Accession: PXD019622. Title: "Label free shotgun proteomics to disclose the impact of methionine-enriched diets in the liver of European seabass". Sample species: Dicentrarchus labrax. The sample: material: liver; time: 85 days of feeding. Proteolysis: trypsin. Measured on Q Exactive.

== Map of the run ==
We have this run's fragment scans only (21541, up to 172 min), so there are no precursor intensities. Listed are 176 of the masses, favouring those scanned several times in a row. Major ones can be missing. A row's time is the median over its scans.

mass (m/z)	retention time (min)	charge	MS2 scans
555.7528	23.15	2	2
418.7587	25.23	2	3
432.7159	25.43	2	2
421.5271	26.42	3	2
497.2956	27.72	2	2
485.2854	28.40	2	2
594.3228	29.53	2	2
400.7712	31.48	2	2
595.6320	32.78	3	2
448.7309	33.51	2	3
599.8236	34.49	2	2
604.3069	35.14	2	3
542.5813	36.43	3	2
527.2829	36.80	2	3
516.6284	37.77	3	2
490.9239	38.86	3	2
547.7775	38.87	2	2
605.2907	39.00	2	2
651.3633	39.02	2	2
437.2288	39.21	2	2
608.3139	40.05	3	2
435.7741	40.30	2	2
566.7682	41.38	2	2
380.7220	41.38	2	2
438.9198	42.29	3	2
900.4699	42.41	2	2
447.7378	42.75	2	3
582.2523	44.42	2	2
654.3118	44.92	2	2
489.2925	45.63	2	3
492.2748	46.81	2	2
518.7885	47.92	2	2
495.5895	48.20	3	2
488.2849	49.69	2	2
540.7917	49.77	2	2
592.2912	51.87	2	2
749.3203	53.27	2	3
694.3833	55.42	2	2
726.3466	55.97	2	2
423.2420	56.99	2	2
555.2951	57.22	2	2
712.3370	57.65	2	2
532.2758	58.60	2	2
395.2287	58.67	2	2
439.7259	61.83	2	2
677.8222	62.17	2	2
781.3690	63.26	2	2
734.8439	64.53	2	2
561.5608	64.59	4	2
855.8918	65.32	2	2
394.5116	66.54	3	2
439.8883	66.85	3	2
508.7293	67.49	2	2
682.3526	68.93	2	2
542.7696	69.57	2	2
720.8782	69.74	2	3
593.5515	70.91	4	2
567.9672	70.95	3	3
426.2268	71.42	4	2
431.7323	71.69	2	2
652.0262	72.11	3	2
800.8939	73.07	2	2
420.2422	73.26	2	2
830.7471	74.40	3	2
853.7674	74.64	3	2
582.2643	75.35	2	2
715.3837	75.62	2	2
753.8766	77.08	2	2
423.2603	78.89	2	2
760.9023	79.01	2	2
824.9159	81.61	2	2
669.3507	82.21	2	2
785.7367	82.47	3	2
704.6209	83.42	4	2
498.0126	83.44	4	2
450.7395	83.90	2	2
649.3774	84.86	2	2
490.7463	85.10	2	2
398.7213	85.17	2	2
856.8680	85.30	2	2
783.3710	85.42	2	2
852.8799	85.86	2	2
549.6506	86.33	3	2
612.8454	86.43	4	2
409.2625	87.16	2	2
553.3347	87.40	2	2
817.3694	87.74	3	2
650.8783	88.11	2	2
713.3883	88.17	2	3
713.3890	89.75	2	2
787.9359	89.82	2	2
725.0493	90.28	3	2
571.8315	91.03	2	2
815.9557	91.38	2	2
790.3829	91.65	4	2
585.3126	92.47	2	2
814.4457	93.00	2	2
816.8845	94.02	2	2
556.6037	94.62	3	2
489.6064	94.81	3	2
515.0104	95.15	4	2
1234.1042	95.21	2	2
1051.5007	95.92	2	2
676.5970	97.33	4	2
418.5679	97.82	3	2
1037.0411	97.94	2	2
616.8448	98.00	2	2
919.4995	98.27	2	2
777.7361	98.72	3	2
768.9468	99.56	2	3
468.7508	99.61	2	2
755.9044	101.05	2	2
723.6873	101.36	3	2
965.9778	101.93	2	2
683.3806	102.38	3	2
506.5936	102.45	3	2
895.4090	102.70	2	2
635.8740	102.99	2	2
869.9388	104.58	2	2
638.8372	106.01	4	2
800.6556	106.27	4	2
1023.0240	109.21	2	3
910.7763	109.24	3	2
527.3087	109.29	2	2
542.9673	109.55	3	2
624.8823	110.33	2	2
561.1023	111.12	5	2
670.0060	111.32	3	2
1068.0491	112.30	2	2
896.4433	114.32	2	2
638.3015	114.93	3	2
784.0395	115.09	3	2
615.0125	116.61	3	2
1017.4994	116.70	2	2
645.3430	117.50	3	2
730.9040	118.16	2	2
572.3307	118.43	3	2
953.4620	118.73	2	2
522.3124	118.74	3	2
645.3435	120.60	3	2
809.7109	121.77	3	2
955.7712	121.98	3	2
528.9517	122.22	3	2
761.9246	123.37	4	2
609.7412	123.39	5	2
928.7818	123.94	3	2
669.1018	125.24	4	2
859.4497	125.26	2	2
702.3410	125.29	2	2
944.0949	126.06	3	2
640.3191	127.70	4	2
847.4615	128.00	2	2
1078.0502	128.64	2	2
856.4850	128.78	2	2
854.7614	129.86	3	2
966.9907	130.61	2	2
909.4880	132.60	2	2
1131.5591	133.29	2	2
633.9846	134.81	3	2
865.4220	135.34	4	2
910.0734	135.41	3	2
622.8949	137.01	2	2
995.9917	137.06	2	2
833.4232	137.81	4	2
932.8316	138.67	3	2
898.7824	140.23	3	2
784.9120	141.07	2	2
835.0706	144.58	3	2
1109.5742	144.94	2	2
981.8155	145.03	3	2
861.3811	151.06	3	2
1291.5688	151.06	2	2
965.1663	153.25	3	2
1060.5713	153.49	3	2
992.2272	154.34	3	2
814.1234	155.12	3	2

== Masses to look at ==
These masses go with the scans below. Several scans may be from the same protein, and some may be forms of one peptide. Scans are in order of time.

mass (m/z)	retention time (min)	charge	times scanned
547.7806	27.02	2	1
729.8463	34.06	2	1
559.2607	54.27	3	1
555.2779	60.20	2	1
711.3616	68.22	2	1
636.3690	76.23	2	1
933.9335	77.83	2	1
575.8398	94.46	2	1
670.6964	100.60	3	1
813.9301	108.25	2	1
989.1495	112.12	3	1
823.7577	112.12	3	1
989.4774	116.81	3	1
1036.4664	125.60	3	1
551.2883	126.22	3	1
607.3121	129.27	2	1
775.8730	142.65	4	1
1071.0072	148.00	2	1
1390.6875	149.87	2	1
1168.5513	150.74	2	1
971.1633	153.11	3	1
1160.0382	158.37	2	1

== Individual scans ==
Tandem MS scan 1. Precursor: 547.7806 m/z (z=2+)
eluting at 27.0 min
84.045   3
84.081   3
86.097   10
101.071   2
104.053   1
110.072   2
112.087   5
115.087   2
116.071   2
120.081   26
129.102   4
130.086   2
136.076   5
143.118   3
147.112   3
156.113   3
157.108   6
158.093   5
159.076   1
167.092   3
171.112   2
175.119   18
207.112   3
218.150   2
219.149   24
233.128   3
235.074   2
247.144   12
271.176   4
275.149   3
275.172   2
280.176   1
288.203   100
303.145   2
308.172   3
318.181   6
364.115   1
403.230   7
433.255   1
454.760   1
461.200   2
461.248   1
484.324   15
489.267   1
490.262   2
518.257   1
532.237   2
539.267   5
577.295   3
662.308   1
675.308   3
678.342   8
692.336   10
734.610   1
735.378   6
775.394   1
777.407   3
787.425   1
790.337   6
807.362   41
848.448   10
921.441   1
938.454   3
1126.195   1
Marked peaks: {"y1 +R": 175.119, "y2 +L": 288.203, "y3 +D": 403.230, "y4 +D": 518.257, "y5²⁺ +S": 303.145, "y6 +G": 662.308, "y7 +L": 775.394, "y8 +Y": 938.454, "b3 +RYL": 433.255, "b6 +GSD": 692.336, "b7 +D": 807.362, "y1-H2O": 157.108, "y1-NH3": 158.093, "y2-NH3": 271.176, "b6-NH3": 675.308, "b7-NH3": 790.337, "precursor-NH3²⁺": 539.267, "internal-LG-CO": 143.118, "internal-LG": 171.112, "imm. L/I": 86.097, "imm. R-NH3": 112.087, "imm. Y": 136.076}
Hits:
- RYLGSDDLR, probability 0.99
Protein: Urocanate hydratase (A0A8C4FDF0)
Another precursor seems to contribute: FVAVTSSNAAK (2+), giving y1 147.112, y2 218.150, b2 247.144, b3 318.181, y5 490.262, y6 577.295, y7 678.342, y8 777.407, y9 848.448

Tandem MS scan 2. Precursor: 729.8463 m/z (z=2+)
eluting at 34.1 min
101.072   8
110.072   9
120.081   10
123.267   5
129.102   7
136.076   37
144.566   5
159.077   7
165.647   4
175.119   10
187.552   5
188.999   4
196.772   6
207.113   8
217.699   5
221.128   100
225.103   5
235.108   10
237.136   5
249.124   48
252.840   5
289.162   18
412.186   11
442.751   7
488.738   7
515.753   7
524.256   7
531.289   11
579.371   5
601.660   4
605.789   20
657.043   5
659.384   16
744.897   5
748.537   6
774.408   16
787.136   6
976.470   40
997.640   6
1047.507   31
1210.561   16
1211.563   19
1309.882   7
Marked peaks: nothing assigned
Hits: no peptide assigned

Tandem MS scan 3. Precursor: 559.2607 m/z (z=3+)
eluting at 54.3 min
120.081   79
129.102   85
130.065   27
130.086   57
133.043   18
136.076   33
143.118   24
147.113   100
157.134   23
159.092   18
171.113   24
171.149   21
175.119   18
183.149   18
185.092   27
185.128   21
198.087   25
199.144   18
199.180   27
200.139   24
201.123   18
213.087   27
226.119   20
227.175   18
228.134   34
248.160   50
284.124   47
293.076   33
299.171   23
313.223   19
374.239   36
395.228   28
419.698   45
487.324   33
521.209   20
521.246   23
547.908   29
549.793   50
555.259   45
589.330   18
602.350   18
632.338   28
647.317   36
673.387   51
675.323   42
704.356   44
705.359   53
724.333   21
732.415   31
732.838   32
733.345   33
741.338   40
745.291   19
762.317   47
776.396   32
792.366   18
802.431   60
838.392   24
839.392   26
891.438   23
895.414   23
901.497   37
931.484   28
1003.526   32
Marked peaks: {"y1 +K": 147.113, "y2 +T": 248.160, "y3 +F": 395.228, "y4 +C[Carbamidomethyl]": 555.259, "y5 +W": 741.338, "y7 +GP": 895.414, "y11²⁺": 675.323, "y12²⁺ +D": 732.838, "y13³⁺ +P": 521.246, "y1-H2O": 129.102, "y1-NH3": 130.086, "imm. F": 120.081, "imm. C(cam)": 133.043, "imm. W": 159.092, "y12²⁺+i": 733.345}
Hits:
- NPDNRPSGPWC[Carbamidomethyl]FTK, probability 0.99
Protein: Prothrombin (f2, A0A8C4GZK5)

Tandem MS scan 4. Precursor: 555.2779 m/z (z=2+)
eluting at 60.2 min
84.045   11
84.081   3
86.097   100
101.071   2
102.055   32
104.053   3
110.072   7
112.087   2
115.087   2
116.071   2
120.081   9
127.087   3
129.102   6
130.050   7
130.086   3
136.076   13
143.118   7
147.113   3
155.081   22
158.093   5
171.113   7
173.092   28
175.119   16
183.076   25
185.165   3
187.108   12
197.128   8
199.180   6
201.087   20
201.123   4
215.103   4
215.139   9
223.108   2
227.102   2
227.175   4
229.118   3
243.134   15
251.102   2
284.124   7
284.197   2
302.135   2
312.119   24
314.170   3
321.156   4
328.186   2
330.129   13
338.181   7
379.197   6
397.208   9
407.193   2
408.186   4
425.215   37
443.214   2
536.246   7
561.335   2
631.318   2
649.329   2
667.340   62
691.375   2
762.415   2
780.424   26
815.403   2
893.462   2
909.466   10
Marked peaks: {"y1 +R": 175.119, "y2 +Y": 338.181, "y3 +S": 425.215, "y5 +LE": 667.340, "y6 +L": 780.424, "y7 +E": 909.466, "b2 +EA": 201.087, "b3 +E": 330.129, "b4 +L": 443.214, "y1-NH3": 158.093, "y2-NH3": 321.156, "y3-NH3": 408.186, "y4-H2O": 536.246, "y5-H2O": 649.329, "y6-H2O": 762.415, "b2-H2O": 183.076, "b3-H2O": 312.119, "a1": 102.055, "a2": 173.092, "a3": 302.135, "internal-LL-CO": 199.180, "internal-EL-CO": 215.139, "internal-SY-CO": 223.108, "internal-LL": 227.175, "internal-EL": 243.134, "internal-SY": 251.102, "internal-AEL": 314.170, "imm. E-H2O": 84.045, "imm. L/I": 86.097, "imm. R-NH3": 112.087, "imm. Y": 136.076}
Hits:
- EAELLESYR, probability 0.99
Protein: Prothrombin (f2, A0A8C4GZK5)

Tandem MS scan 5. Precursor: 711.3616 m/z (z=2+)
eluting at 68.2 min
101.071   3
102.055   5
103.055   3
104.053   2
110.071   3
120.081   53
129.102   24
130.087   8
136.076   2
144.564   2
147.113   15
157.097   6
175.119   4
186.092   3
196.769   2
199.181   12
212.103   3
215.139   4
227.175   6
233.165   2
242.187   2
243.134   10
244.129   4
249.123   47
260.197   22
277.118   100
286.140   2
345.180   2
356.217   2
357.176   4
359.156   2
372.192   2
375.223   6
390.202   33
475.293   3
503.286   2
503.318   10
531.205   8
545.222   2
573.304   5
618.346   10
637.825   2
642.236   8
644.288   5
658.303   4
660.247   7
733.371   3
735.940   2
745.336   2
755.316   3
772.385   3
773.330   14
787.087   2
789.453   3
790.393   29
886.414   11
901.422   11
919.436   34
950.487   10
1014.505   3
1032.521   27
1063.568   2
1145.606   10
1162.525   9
Marked peaks: {"y1 +K": 147.113, "y2 +L": 260.197, "y3 +D": 375.223, "y4 +K": 503.318, "y5 +D": 618.346, "y6 +D": 733.371, "y7 +G": 790.393, "y8 +E": 919.436, "y9 +L": 1032.521, "y10 +L": 1145.606, "y10²⁺": 573.304, "y11²⁺ +E": 637.825, "b2 +FE": 277.118, "b3 +L": 390.202, "b4 +L": 503.286, "b10": 1162.525, "y1-H2O": 129.102, "y1-NH3": 130.087, "y2-H2O": 242.187, "y7-H2O": 772.385, "y8-H2O": 901.422, "y9-H2O": 1014.505, "b3-H2O": 372.192, "a2": 249.123, "a4": 475.293, "internal-LL-CO": 199.181, "internal-EL-CO": 215.139, "internal-LL": 227.175, "internal-EL": 243.134, "internal-DK": 244.129, "internal-ELL": 356.217, "internal-DDK": 359.156, "imm. E": 102.055, "imm. F": 120.081}
Hits:
- FELLEGDDKDLK, probability 0.99
Protein: IQ motif containing GTPase activating protein 2 (iqgap2, A0A8C4IQQ0)
Another precursor seems to contribute: GVEALGGSLSVTSSR (2+), giving b2 157.097, y1 175.119, b3 286.140, b4 357.176, y10 950.487, y11 1063.568

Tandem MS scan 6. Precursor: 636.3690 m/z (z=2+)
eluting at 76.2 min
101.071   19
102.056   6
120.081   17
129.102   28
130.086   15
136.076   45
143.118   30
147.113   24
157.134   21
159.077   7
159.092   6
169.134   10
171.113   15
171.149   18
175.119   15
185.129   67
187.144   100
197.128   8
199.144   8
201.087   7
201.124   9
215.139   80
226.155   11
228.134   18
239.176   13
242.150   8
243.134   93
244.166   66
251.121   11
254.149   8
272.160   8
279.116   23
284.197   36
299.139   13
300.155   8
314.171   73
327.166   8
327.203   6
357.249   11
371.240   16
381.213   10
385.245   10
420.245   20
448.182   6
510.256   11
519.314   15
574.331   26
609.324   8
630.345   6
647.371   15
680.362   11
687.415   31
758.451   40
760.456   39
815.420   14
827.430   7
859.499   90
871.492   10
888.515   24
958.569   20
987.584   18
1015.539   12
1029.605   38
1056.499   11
Marked peaks: {"y1 +R": 175.119, "y5": 574.331, "y6 +I": 687.415, "y7 +A": 758.451, "y8 +T": 859.499, "y9 +V": 958.569, "y10 +A": 1029.605, "b2 +LE": 243.134, "b3 +A": 314.171, "a2": 215.139, "internal-AVT-H2O": 254.149, "internal-AVT": 272.160, "internal-EAV": 300.155, "internal-VTAI": 385.245, "imm. E": 102.056}
Hits:
- LEAVTAINTAIR, probability 0.99
Protein: IQ motif containing GTPase activating protein 2 (iqgap2, A0A8C4IQQ0)

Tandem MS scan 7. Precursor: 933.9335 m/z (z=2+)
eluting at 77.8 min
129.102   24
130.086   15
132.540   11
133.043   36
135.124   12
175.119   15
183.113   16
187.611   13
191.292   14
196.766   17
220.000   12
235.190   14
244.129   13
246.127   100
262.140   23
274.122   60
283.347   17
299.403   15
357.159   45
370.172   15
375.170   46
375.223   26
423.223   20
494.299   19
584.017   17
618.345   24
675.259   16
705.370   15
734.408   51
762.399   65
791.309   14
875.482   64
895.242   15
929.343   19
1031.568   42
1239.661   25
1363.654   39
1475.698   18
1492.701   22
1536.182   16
Marked peaks: {"y1 +R": 175.119, "y11": 1363.654, "y12 +E": 1492.701, "b2 +C[Carbamidomethyl]L": 274.122, "b3 +T": 375.170, "b3-H2O": 357.159, "a1": 133.043, "a2": 246.127}
Hits:
- C[Carbamidomethyl]LTENTELC[Carbamidomethyl]ELLTDR, probability 0.65
Protein: FHF complex subunit HOOK-interacting protein C-terminal domain-containing protein (A0A8C4IC25), if the peptide is right

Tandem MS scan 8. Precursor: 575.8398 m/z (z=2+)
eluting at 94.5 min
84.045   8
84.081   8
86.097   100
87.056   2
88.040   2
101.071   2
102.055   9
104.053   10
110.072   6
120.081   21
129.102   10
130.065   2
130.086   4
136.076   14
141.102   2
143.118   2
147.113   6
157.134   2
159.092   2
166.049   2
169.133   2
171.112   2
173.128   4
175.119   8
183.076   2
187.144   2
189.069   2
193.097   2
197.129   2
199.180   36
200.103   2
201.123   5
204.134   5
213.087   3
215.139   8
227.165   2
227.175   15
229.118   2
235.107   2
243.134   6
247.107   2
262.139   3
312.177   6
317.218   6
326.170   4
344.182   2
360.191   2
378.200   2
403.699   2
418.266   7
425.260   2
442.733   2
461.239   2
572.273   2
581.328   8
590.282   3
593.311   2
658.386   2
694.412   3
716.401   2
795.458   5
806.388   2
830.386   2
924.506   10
Marked peaks: {"y1 +K": 147.113, "y2 +G": 204.134, "y3 +L": 317.218, "y4 +T": 418.266, "y5 +Y": 581.328, "y6 +L": 694.412, "y7 +T": 795.458, "y8 +E": 924.506, "b2 +IL": 227.175, "y1-H2O": 129.102, "y1-NH3": 130.086, "a2": 199.180, "internal-LG-CO": 143.118, "internal-LG": 171.112, "internal-TL-CO": 187.144, "internal-TL-H2O": 197.129, "internal-TL": 215.139, "internal-LE": 243.134, "internal-LET-H2O": 326.170, "internal-LET": 344.182, "internal-TLY-H2O": 360.191, "internal-TLY": 378.200, "imm. E-H2O": 84.045, "imm. K-NH3": 84.081, "imm. L/I": 86.097, "imm. E": 102.055, "imm. Y": 136.076}
Hits:
- ILETLYTLGK, probability 0.99
Protein: FHF complex subunit HOOK-interacting protein C-terminal domain-containing protein (A0A8C4IC25)

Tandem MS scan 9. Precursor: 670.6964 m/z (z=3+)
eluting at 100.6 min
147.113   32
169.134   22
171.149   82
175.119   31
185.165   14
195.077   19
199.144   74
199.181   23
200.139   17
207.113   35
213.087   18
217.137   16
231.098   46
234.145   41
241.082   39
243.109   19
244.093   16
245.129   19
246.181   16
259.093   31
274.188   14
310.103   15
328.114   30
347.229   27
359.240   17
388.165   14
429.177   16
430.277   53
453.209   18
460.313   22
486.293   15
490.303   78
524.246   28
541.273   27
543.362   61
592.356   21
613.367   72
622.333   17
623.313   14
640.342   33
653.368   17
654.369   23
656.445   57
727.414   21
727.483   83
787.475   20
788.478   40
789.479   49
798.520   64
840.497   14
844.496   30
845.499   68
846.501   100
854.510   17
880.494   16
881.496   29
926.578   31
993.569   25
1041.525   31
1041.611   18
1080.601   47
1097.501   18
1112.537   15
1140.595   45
Marked peaks: {"y1 +R": 175.119, "y3 +AL": 359.240, "y4 +A": 430.277, "y5 +L": 543.362, "y6 +L": 656.445, "y7 +A": 727.483, "y8 +A": 798.520, "y9 +Q": 926.578, "y10 +D": 1041.611, "b5": 541.273, "b6 +V": 640.342, "b4-NH3": 453.209, "b5-NH3": 524.246, "b6-H2O": 622.333, "b6-NH3": 623.313, "a2": 200.139}
Hits:
- QVNQAVSNQDQAALLAALR, probability 0.99
Protein: IQ motif containing GTPase activating protein 2 (iqgap2, A0A8C4IQQ0)

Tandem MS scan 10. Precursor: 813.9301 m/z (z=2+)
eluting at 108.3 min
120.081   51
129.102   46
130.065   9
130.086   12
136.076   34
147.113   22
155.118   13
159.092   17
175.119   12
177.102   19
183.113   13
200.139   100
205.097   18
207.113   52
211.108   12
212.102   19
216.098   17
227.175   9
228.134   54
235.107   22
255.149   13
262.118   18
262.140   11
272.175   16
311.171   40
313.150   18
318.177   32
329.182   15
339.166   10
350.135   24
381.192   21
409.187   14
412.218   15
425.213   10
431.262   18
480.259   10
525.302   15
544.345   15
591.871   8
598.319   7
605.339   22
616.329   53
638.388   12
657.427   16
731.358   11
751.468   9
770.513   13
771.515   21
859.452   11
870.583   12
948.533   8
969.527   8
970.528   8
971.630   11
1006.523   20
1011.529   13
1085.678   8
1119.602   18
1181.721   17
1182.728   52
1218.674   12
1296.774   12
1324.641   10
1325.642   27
Marked peaks: {"y1 +K": 147.113, "y2 +D": 262.140, "y6": 616.329, "y7 +D": 731.358, "y8 +K": 859.452, "y9 +F": 1006.523, "y10 +L": 1119.602, "y11 +V": 1218.674, "b2 +GF": 205.097, "b3 +G": 262.118, "b4 +F": 409.187, "b9": 1011.529, "y1-H2O": 129.102, "y1-NH3": 130.086, "y6-H2O": 598.319, "a2": 177.102, "a4": 381.192, "internal-KDPA": 412.218, "imm. F": 120.081}
Hits:
- GFGFVLFKDPASVDK, probability 0.99
Protein: RRM domain-containing protein (LOC127364288, A0A8C4H6K0)
Another precursor seems to contribute: NLTNPNTVIILIGNK (2+), giving b2 228.134, y3 318.177, b3 329.182, y4 431.262, y5 544.345, y6 657.427, y7 770.513, y11 1181.721

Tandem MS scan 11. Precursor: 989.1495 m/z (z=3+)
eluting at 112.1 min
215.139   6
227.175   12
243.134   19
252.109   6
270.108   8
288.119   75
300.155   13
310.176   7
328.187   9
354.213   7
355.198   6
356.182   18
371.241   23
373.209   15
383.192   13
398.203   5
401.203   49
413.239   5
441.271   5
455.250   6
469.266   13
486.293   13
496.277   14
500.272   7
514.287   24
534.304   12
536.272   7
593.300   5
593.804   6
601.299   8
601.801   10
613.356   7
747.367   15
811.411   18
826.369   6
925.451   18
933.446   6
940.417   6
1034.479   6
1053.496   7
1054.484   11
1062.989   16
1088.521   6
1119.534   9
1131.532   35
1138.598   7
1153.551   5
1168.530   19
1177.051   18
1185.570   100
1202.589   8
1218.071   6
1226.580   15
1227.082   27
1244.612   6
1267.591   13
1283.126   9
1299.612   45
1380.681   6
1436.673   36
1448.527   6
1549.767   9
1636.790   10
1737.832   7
Marked peaks: {"y3 +PVR": 371.241, "y4 +Y": 534.304, "y7 +GGY": 811.411, "y8 +N": 925.451, "y9 +Y": 1088.521, "y10 +P": 1185.570, "y11 +N": 1299.612, "y12 +H": 1436.673, "y13 +L": 1549.767, "y14 +S": 1636.790, "y15 +T": 1737.832, "y16²⁺ +Q": 933.446, "y18²⁺ +SD": 1034.479, "y19²⁺ +G": 1062.989, "y20²⁺ +L": 1119.534, "y21²⁺ +D": 1177.051, "y22²⁺ +V": 1226.580, "y23²⁺ +L": 1283.126, "b3 +TGE": 288.119, "b4 +L": 401.203, "b5 +L": 514.287, "b6 +V": 613.356, "y3-NH3": 354.213, "y19-NH3²⁺": 1054.484, "y22-NH3²⁺": 1218.071, "b3-H2O": 270.108, "b4-H2O": 383.192, "b5-H2O": 496.277, "a4": 373.209, "a5": 486.293, "internal-EL-CO": 215.139, "internal-LL": 227.175, "internal-EL": 243.134, "internal-HN": 252.109, "internal-GEL": 300.155, "internal-LVD": 328.187, "internal-GELL": 413.239, "internal-LLVD": 441.271, "y22²⁺+i": 1227.082}
Hits:
- TGELLVDLGSDQTSLHNPYNGGYYPVR, probability 0.99
Protein: Urocanate hydratase (A0A8C4FDF0)

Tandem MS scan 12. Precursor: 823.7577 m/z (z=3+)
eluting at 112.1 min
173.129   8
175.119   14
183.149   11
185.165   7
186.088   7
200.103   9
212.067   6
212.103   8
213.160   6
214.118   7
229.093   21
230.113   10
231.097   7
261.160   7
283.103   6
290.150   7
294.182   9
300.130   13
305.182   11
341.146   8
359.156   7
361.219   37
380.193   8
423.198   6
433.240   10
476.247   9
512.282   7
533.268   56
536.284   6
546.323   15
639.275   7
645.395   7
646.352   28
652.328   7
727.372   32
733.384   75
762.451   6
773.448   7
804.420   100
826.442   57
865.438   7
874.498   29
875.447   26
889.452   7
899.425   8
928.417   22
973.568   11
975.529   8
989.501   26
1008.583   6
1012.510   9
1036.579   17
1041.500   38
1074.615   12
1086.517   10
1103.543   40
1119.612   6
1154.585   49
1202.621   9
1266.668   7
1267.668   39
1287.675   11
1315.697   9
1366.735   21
Marked peaks: {"y1 +R": 175.119, "y3 +VS": 361.219, "y4 +D": 476.247, "y5 +G": 533.268, "y6 +L": 646.352, "y7 +S": 733.384, "y8 +A": 804.420, "y10 +NA": 989.501, "y11 +N": 1103.543, "y12 +V": 1202.621, "y13 +L": 1315.697, "b3 +AAF": 290.150, "b9": 928.417, "b10 +I": 1041.500, "b11 +I": 1154.585, "b12 +L": 1267.668, "b13 +V": 1366.735, "y4-NH3²⁺": 230.113, "y11-NH3": 1086.517, "internal-LV-CO": 185.165, "internal-NA": 186.088, "internal-LV": 213.160, "internal-VN": 214.118, "internal-NN": 229.093, "internal-NNA": 300.130, "internal-GDVS": 359.156, "internal-EHI": 380.193, "internal-GVEH": 423.198}
Hits:
- AAFSEGVEHIILVNNAASLGDVSR, probability 0.90
Protein: Sepiapterin reductase (A0A8C4FCE9)

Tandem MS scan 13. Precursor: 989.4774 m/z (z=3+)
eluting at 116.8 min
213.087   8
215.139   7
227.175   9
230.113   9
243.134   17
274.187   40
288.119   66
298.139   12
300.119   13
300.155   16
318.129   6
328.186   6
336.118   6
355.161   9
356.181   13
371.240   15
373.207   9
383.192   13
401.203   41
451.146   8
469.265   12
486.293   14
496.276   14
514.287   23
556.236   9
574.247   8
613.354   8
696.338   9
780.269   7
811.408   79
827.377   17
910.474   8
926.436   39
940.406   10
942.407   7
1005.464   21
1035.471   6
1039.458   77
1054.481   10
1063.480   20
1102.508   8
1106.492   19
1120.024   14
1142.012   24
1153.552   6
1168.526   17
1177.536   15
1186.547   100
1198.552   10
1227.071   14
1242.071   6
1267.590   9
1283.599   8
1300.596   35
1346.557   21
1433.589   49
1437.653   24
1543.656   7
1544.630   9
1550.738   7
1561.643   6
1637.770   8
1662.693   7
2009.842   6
Compared with scan 11, this peptide measures about 0.98 Da heavier. The peaks in common include that scan's b3, b4, b5, b6, y3 and y7. Shifted by that mass: that scan's y8 to 926.436, y10 to 1186.547, y11 to 1300.596, y12 to 1437.653, y13 to 1550.738.
Marked peaks: {"y2 +VR": 274.187, "y3 +P": 371.240, "y7": 811.408, "y8 +N[Deamidated]": 926.436, "y10 +PY": 1186.547, "y11 +N": 1300.596, "y12 +H": 1437.653, "y13 +L": 1550.738, "y14 +S": 1637.770, "y19²⁺": 1063.480, "y20²⁺ +L": 1120.024, "y21²⁺ +D": 1177.536, "y22²⁺ +V": 1227.071, "b3 +TGE": 288.119, "b4 +L": 401.203, "b5 +L": 514.287, "b6 +V": 613.354, "y19-H2O²⁺": 1054.481, "y21-H2O²⁺": 1168.526, "b4-H2O": 383.192, "b5-H2O": 496.276, "a4": 373.207, "a5": 486.293, "internal-EL-CO": 215.139, "internal-LL": 227.175, "internal-QT": 230.113, "internal-EL": 243.134, "internal-GEL": 300.155, "internal-LVD": 328.186, "internal-YN[Deamidated]G": 336.118}
Hits:
- TGELLVDLGSDQTSLHNPYN[Deamidated]GGYYPVR, probability 0.99
Protein: Urocanate hydratase (A0A8C4FDF0)

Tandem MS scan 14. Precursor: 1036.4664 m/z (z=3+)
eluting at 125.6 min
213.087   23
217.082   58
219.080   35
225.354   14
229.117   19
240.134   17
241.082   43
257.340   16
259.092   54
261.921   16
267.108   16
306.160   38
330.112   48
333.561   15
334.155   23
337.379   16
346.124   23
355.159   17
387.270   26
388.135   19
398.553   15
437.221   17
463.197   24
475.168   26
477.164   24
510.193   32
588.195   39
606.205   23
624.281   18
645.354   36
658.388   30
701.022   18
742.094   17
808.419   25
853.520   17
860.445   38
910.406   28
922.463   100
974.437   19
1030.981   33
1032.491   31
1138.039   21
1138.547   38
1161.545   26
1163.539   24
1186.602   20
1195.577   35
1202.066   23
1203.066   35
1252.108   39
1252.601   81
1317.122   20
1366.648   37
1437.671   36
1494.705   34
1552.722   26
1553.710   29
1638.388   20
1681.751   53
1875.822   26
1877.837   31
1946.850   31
Marked peaks: {"y3 +LVR": 387.270, "y5 +EE": 645.354, "y6 +Y": 808.419, "y7 +N": 922.463, "y9 +C[Carbamidomethyl]I": 1195.577, "y10 +G": 1252.601, "y11 +N": 1366.648, "y12 +A": 1437.671, "y13 +D": 1552.722, "y14 +E": 1681.751, "y16 +GH": 1875.822, "y17 +A": 1946.850, "y21²⁺": 1202.066, "b2 +MS": 219.080, "b4 +EE": 477.164, "b5 +E": 606.205, "b10": 1161.545, "b3-H2O": 330.112, "b5-H2O": 588.195, "internal-SEE": 346.124, "internal-EEE": 388.135, "internal-SEEE": 475.168}
Hits:
- MSEEEVETLLAGHEDANGC[Carbamidomethyl]INYEELVR, probability 0.99
Protein: EF-hand domain-containing protein (zgc:153867, A0A8P4KNU3)

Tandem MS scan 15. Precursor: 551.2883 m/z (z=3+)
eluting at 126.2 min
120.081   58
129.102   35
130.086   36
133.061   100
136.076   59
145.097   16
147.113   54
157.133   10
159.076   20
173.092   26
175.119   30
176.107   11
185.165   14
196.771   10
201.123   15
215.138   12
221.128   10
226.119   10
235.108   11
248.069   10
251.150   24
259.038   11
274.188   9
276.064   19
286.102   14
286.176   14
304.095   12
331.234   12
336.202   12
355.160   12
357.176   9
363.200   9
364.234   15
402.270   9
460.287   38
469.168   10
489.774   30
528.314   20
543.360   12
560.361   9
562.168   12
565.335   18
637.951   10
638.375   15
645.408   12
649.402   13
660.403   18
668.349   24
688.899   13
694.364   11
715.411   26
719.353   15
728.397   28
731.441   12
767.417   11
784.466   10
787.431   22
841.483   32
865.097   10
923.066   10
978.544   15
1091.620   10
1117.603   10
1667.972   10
Marked peaks: {"y1 +K": 147.113, "y3 +AL": 331.234, "y4 +A": 402.270, "y5 +Y": 565.335, "y6 +Y": 728.397, "y7 +L": 841.483, "y8 +H": 978.544, "y8²⁺": 489.774, "y9 +L": 1091.620, "y11²⁺ +AL": 638.375, "y12²⁺ +T": 688.899, "b2 +DC[Carbamidomethyl]": 276.064, "y1-H2O": 129.102, "y1-NH3": 130.086, "a2": 248.069, "internal-TAL": 286.176, "internal-LLH": 364.234, "imm. Y": 136.076}
Hits:
- DC[Carbamidomethyl]TALLHLYYAALK, probability 0.99
Protein: FAD synthase (A0A8C4F400)

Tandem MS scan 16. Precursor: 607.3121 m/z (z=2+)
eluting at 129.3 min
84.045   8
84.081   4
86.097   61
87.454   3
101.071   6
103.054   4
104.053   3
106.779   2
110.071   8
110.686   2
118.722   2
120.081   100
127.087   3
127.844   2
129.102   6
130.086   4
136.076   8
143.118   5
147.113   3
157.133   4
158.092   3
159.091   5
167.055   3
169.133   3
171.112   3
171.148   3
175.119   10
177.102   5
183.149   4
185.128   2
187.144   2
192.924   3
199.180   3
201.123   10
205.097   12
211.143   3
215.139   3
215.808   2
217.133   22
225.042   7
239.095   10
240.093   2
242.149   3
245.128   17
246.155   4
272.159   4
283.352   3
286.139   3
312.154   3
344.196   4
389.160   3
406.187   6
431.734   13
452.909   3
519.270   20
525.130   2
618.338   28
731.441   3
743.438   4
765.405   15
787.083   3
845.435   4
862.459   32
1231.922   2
Marked peaks: {"y1 +R": 175.119, "y2 +A": 246.155, "y3 +C[Carbamidomethyl]": 406.187, "y4 +I": 519.270, "y5 +V": 618.338, "y6 +F": 765.405, "y7 +P": 862.459, "y7²⁺": 431.734, "b2 +FG": 205.097, "y1-NH3": 158.092, "y3-NH3": 389.160, "y7-NH3": 845.435, "a2": 177.102, "internal-FP-CO": 217.133, "internal-FP": 245.128, "internal-PFV": 344.196, "imm. L/I": 86.097, "imm. F": 120.081}
Hits:
- FGFPFVIC[Carbamidomethyl]AR, probability 0.99
Protein: 2-oxo-4-hydroxy-4-carboxy-5-ureidoimidazoline decarboxylase (PRHOXNB, E6ZIS3)

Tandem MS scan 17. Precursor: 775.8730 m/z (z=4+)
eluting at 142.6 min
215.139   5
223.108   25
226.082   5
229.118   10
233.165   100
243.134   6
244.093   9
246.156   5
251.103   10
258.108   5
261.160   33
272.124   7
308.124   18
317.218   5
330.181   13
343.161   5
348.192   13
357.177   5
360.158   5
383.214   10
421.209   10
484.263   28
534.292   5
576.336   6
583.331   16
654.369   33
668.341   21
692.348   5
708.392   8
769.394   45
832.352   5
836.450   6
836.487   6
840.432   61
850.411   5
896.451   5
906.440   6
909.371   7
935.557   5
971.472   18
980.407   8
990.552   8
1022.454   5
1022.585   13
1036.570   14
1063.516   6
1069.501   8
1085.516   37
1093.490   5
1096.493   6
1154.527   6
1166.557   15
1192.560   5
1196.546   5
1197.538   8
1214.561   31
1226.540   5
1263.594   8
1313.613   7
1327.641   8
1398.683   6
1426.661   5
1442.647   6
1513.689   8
Marked peaks: {"y2 +AR": 246.156, "y3 +H": 383.214, "y4 +T": 484.263, "y5 +V": 583.331, "y6 +A": 654.369, "y7 +D": 769.394, "y8 +A": 840.432, "y9 +M": 971.472, "y10 +N": 1085.516, "y11 +E": 1214.561, "y12 +I": 1327.641, "y13 +A": 1398.683, "b2 +FL": 261.160, "b3 +S": 348.192, "b22²⁺": 1166.557, "y11-H2O": 1196.546, "y11-NH3": 1197.538, "b3-H2O": 330.181, "a2": 233.165, "internal-IE-CO": 215.139, "internal-SY-CO": 223.108, "internal-EN-H2O": 226.082, "internal-ID": 229.118, "internal-IE": 243.134, "internal-EN": 244.093, "internal-SY": 251.103, "internal-ADA": 258.108, "internal-EAA": 272.124, "internal-SYG": 308.124, "internal-EAAA": 343.161, "internal-IEN": 357.177, "internal-LSYG": 421.209}
Hits:
- FLSYGLIDANHEAAAEAIENMADAVTHAR, probability 0.99
Protein: SEC7 domain-containing protein (A0A8C4EQ50)

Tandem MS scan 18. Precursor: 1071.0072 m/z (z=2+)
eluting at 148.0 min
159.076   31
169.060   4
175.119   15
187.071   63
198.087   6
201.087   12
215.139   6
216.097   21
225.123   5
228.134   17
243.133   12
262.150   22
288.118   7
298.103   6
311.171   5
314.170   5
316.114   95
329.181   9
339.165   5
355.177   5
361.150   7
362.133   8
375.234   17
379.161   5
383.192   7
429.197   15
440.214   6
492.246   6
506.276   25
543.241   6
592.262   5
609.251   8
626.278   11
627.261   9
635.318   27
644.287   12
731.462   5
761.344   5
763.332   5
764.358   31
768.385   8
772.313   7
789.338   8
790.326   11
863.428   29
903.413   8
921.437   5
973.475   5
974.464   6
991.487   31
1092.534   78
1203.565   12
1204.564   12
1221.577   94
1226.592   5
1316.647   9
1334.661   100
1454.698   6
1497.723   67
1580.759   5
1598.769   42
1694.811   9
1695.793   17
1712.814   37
Marked peaks: {"y1 +R": 175.119, "y2 +S": 262.150, "y3 +L": 375.234, "y4 +M": 506.276, "y5 +E": 635.318, "y6 +E": 764.358, "y7 +V": 863.428, "y8 +Q": 991.487, "y9 +T": 1092.534, "y10 +E": 1221.577, "y11 +L": 1334.661, "y12 +Y": 1497.723, "y13 +T": 1598.769, "y14 +N": 1712.814, "b2 +DA": 187.071, "b3 +E": 316.114, "b4 +L": 429.197, "b5 +N": 543.241, "b6 +T": 644.287, "y8-H2O": 973.475, "y8-NH3": 974.464, "y10-H2O": 1203.565, "y11-H2O": 1316.647, "y13-H2O": 1580.759, "y14-H2O": 1694.811, "y14-NH3": 1695.793, "b2-H2O": 169.060, "b3-H2O": 298.103, "b6-H2O": 626.278, "b6-NH3": 627.261, "b7-H2O": 789.338, "b7-NH3": 790.326, "b8-NH3": 903.413, "a2": 159.076, "a3": 288.118, "internal-NT-H2O": 198.087, "internal-AE": 201.087, "internal-EL-CO": 215.139, "internal-NT": 216.097, "internal-EL-H2O": 225.123, "internal-LN": 228.134, "internal-EL": 243.133, "internal-LNT-H2O": 311.171, "internal-AEL": 314.170, "internal-LNT": 329.181, "internal-NTY-H2O": 361.150, "internal-NTY": 379.161, "internal-LNTY": 492.246, "y10-H2O+i": 1204.564}
Hits:
- DAELNTYLETQVEEMLSR, probability 0.99
Protein: Protein phosphatase 1B (ppm1ba, A0A8P4KRQ5)

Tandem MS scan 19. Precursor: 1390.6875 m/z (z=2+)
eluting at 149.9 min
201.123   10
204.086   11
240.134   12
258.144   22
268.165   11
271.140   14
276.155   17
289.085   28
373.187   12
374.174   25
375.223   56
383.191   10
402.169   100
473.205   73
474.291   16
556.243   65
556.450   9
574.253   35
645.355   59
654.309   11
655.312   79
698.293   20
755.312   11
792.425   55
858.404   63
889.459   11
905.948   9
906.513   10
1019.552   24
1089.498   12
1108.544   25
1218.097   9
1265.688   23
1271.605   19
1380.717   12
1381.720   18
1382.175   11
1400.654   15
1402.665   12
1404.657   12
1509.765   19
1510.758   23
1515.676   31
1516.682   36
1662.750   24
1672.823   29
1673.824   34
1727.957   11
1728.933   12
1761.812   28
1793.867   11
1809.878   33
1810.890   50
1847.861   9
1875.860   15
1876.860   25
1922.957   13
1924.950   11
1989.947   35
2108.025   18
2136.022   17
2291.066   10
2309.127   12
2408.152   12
Marked peaks: {"y2 +EK": 276.155, "y3 +V": 375.223, "y4 +V": 474.291, "y6 +GN": 645.355, "y7 +F": 792.425, "y9 +NI": 1019.552, "y11 +FV": 1265.688, "y12 +D": 1380.717, "y13 +E": 1509.765, "y14 +Y": 1672.823, "y15 +H": 1809.878, "y16 +L": 1922.957, "y18 +NA": 2108.025, "b2 +[Acetyl]-MD": 289.085, "b3 +L": 402.169, "b4 +A": 473.205, "b5 +T": 574.253, "b8 +VNA": 858.404, "b10 +LH": 1108.544, "b11 +Y": 1271.605, "b12 +E": 1400.654, "b13 +D": 1515.676, "b14 +F": 1662.750, "b15 +V": 1761.812, "b16 +N": 1875.860, "b18 +IF": 2136.022, "y2-H2O": 258.144, "b5-H2O": 556.243, "b6-H2O": 655.312, "a3": 374.174, "a16": 1847.861, "precursor-NH3²⁺": 1382.175, "internal-TV": 201.123, "internal-GNV": 271.140, "y12+i": 1381.720, "y13+i": 1510.758, "b13+i": 1516.682, "y14+i": 1673.824, "y15+i": 1810.890, "b16+i": 1876.860}
Hits:
- [Acetyl]-MDLATVNALHYEDFVNIFGNVVEK, probability 0.99
Protein: 2-oxo-4-hydroxy-4-carboxy-5-ureidoimidazoline decarboxylase (PRHOXNB, E6ZIS3)

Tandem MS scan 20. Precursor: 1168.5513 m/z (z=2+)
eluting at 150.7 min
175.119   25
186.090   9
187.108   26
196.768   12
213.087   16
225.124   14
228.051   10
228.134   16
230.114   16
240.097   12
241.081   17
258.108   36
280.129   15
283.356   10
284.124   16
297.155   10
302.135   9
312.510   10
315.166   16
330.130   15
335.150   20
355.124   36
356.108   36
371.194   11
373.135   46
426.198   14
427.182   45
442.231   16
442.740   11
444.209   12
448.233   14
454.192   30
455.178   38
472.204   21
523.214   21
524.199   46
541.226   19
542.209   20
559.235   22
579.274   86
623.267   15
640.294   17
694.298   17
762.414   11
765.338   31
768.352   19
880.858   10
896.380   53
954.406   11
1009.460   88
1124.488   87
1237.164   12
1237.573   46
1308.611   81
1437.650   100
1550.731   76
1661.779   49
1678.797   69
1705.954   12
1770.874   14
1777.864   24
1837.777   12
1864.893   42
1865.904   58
Marked peaks: {"y1 +R": 175.119, "y2 +C[Carbamidomethyl]": 335.150, "y3 +L": 448.233, "y4 +M": 579.274, "y5 +D": 694.298, "y6 +A": 765.338, "y7 +M": 896.380, "y8 +I": 1009.460, "y9 +D": 1124.488, "y10 +L": 1237.573, "y11 +A": 1308.611, "y12 +E": 1437.650, "y13 +L": 1550.731, "y14 +Q": 1678.797, "y15 +V": 1777.864, "y16 +S": 1864.893, "b2 +QE": 258.108, "b3 +D": 373.135, "b4 +V": 472.204, "b5 +S": 559.235, "y14-NH3": 1661.779, "b2-H2O": 240.097, "b2-NH3": 241.081, "b3-H2O": 355.124, "b3-NH3": 356.108, "b4-H2O": 454.192, "b4-NH3": 455.178, "b5-H2O": 541.226, "b5-NH3": 542.209, "b6-H2O": 640.294, "b7-H2O": 768.352, "a2": 230.114, "a4": 444.209, "internal-VS": 187.108, "internal-VQ": 228.134, "internal-DVS-H2O": 284.124, "internal-SVQ-H2O": 297.155, "internal-DVS": 302.135, "internal-SVQ": 315.166, "internal-QLE": 371.194, "internal-QLEA": 442.231, "y16+i": 1865.904}
Hits:
- QEDVSVQLEALDIMADMLC[Carbamidomethyl]R, probability 0.99
Protein: TATA-binding protein interacting (TIP20) domain-containing protein (cand1, A0A8C4HK43)

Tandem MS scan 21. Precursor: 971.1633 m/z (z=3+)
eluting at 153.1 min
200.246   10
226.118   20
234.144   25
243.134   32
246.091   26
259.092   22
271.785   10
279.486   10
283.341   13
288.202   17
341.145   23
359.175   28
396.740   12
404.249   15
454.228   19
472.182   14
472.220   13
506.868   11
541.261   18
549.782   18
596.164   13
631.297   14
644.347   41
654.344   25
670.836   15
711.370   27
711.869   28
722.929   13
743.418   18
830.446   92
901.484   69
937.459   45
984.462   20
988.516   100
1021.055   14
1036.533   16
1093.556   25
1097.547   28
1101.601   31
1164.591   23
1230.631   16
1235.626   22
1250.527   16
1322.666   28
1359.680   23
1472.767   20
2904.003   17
Marked peaks: {"y2 +IR": 288.202, "y5 +NNQ": 644.347, "y6 +V": 743.418, "y7 +S": 830.446, "y8 +A": 901.484, "y9 +S": 988.516, "y10 +I": 1101.601, "y11 +E": 1230.631, "y12 +E": 1359.680, "y13 +L": 1472.767, "b2 +PQ": 226.118, "b3 +D": 341.145, "b4 +L": 454.228, "b5 +S": 541.261, "b6 +I": 654.344, "b9 +TDN": 984.462, "b10 +I": 1097.547, "b13-H2O": 1322.666, "internal-LE": 243.134, "internal-EE": 259.092}
Hits:
- PQDLSITDNIAATVLEEISASVNNQIR, probability 0.90
Protein: Urocanate hydratase (A0A8C4FDF0)

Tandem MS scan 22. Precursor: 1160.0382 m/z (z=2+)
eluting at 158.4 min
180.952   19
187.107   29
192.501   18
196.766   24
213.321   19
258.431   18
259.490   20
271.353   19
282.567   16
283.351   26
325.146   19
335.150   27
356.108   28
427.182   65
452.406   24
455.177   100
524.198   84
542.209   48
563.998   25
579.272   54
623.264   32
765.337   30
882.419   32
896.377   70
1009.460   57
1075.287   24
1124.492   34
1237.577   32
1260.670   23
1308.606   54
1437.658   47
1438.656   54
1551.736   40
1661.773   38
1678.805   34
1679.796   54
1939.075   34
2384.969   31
Relative to scan 20, the neutral mass is about 17.03 Da lighter. Recurring here: that scan's y6, y7, y8, y9, y10, y11, y12 and y14. Shifted by that mass: scan 20's b3 to 356.108, b4 to 455.177, b5 to 542.209.
Marked peaks: {"y2 +C[Carbamidomethyl]R": 335.150, "y4 +ML": 579.272, "y6 +AD": 765.337, "y7 +M": 896.377, "y8 +I": 1009.460, "y9 +D": 1124.492, "y10 +L": 1237.577, "y11 +A": 1308.606, "y12 +E": 1437.658, "y14 +QL": 1678.805, "b3 +[Gln->pyro-Glu]-QED": 356.108, "b4 +V": 455.177, "b5 +S": 542.209, "b8 +VQL": 882.419, "y14-NH3": 1661.773, "b5-H2O": 524.198, "b6-H2O": 623.264, "a4": 427.182, "internal-VS": 187.107, "y12+i": 1438.656, "y14+i": 1679.796}
Hits:
- [Gln->pyro-Glu]-QEDVSVQLEALDIMADMLC[Carbamidomethyl]R, probability 0.99
Protein: TATA-binding protein interacting (TIP20) domain-containing protein (cand1, A0A8C4HK43)

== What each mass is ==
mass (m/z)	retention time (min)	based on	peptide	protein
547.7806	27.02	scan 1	RYLGSDDLR	Urocanate hydratase (A0A8C4FDF0)
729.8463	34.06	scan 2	unassigned	-
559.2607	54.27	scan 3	NPDNRPSGPWC[Carbamidomethyl]FTK	Prothrombin (A0A8C4GZK5)
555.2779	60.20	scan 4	EAELLESYR	Prothrombin (A0A8C4GZK5)
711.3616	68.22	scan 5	FELLEGDDKDLK	iqgap2
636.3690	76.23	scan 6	LEAVTAINTAIR	iqgap2
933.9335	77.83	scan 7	C[Carbamidomethyl]LTENTELC[Carbamidomethyl]ELLTDR (uncertain)	FHF complex subunit HOOK-interacting protein C-terminal domain-containing protein (A0A8C4IC25), if the peptide is right
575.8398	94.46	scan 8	ILETLYTLGK	FHF complex subunit HOOK-interacting protein C-terminal domain-containing protein (A0A8C4IC25)
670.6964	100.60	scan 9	QVNQAVSNQDQAALLAALR	iqgap2
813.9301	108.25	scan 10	GFGFVLFKDPASVDK	RRM domain-containing protein (A0A8C4H6K0)
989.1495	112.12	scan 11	TGELLVDLGSDQTSLHNPYNGGYYPVR	Urocanate hydratase (A0A8C4FDF0)
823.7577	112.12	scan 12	AAFSEGVEHIILVNNAASLGDVSR	Sepiapterin reductase (A0A8C4FCE9)
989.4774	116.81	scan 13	TGELLVDLGSDQTSLHNPYN[Deamidated]GGYYPVR	Urocanate hydratase (A0A8C4FDF0)
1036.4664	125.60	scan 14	MSEEEVETLLAGHEDANGC[Carbamidomethyl]INYEELVR	EF-hand domain-containing protein (A0A8P4KNU3)
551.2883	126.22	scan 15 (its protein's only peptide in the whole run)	DC[Carbamidomethyl]TALLHLYYAALK	FAD synthase (A0A8C4F400) (rests on one peptide)
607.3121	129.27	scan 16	FGFPFVIC[Carbamidomethyl]AR	PRHOXNB
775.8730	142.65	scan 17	FLSYGLIDANHEAAAEAIENMADAVTHAR	SEC7 domain-containing protein (A0A8C4EQ50)
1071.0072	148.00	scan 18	DAELNTYLETQVEEMLSR	ppm1ba
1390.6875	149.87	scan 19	[Acetyl]-MDLATVNALHYEDFVNIFGNVVEK	PRHOXNB
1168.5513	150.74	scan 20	QEDVSVQLEALDIMADMLC[Carbamidomethyl]R	cand1
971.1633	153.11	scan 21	PQDLSITDNIAATVLEEISASVNNQIR	Urocanate hydratase (A0A8C4FDF0)
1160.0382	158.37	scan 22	[Gln->pyro-Glu]-QEDVSVQLEALDIMADMLC[Carbamidomethyl]R	cand1

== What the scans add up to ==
- Scans 1, 11, 13 and 21: 3 peptides of Urocanate hydratase (A0A8C4FDF0). These scans cover residues 364-372, 464-490 and 590-616 of its 807 residues.
- Scans 3 and 4: 2 peptides of Prothrombin (f2, A0A8C4GZK5). These scans cover residues 164-177 and 346-354 of its 619 residues.
- Scans 5, 6 and 9: 3 peptides of IQ motif containing GTPase activating protein 2 (iqgap2, A0A8C4IQQ0). These scans cover residues 309-327, 388-399 and 1376-1387 of its 1664 residues.
- Scans 16 and 19: 2 peptides of 2-oxo-4-hydroxy-4-carboxy-5-ureidoimidazoline decarboxylase (PRHOXNB, E6ZIS3). These scans cover residues 1-24 and 115-124 of its 174 residues.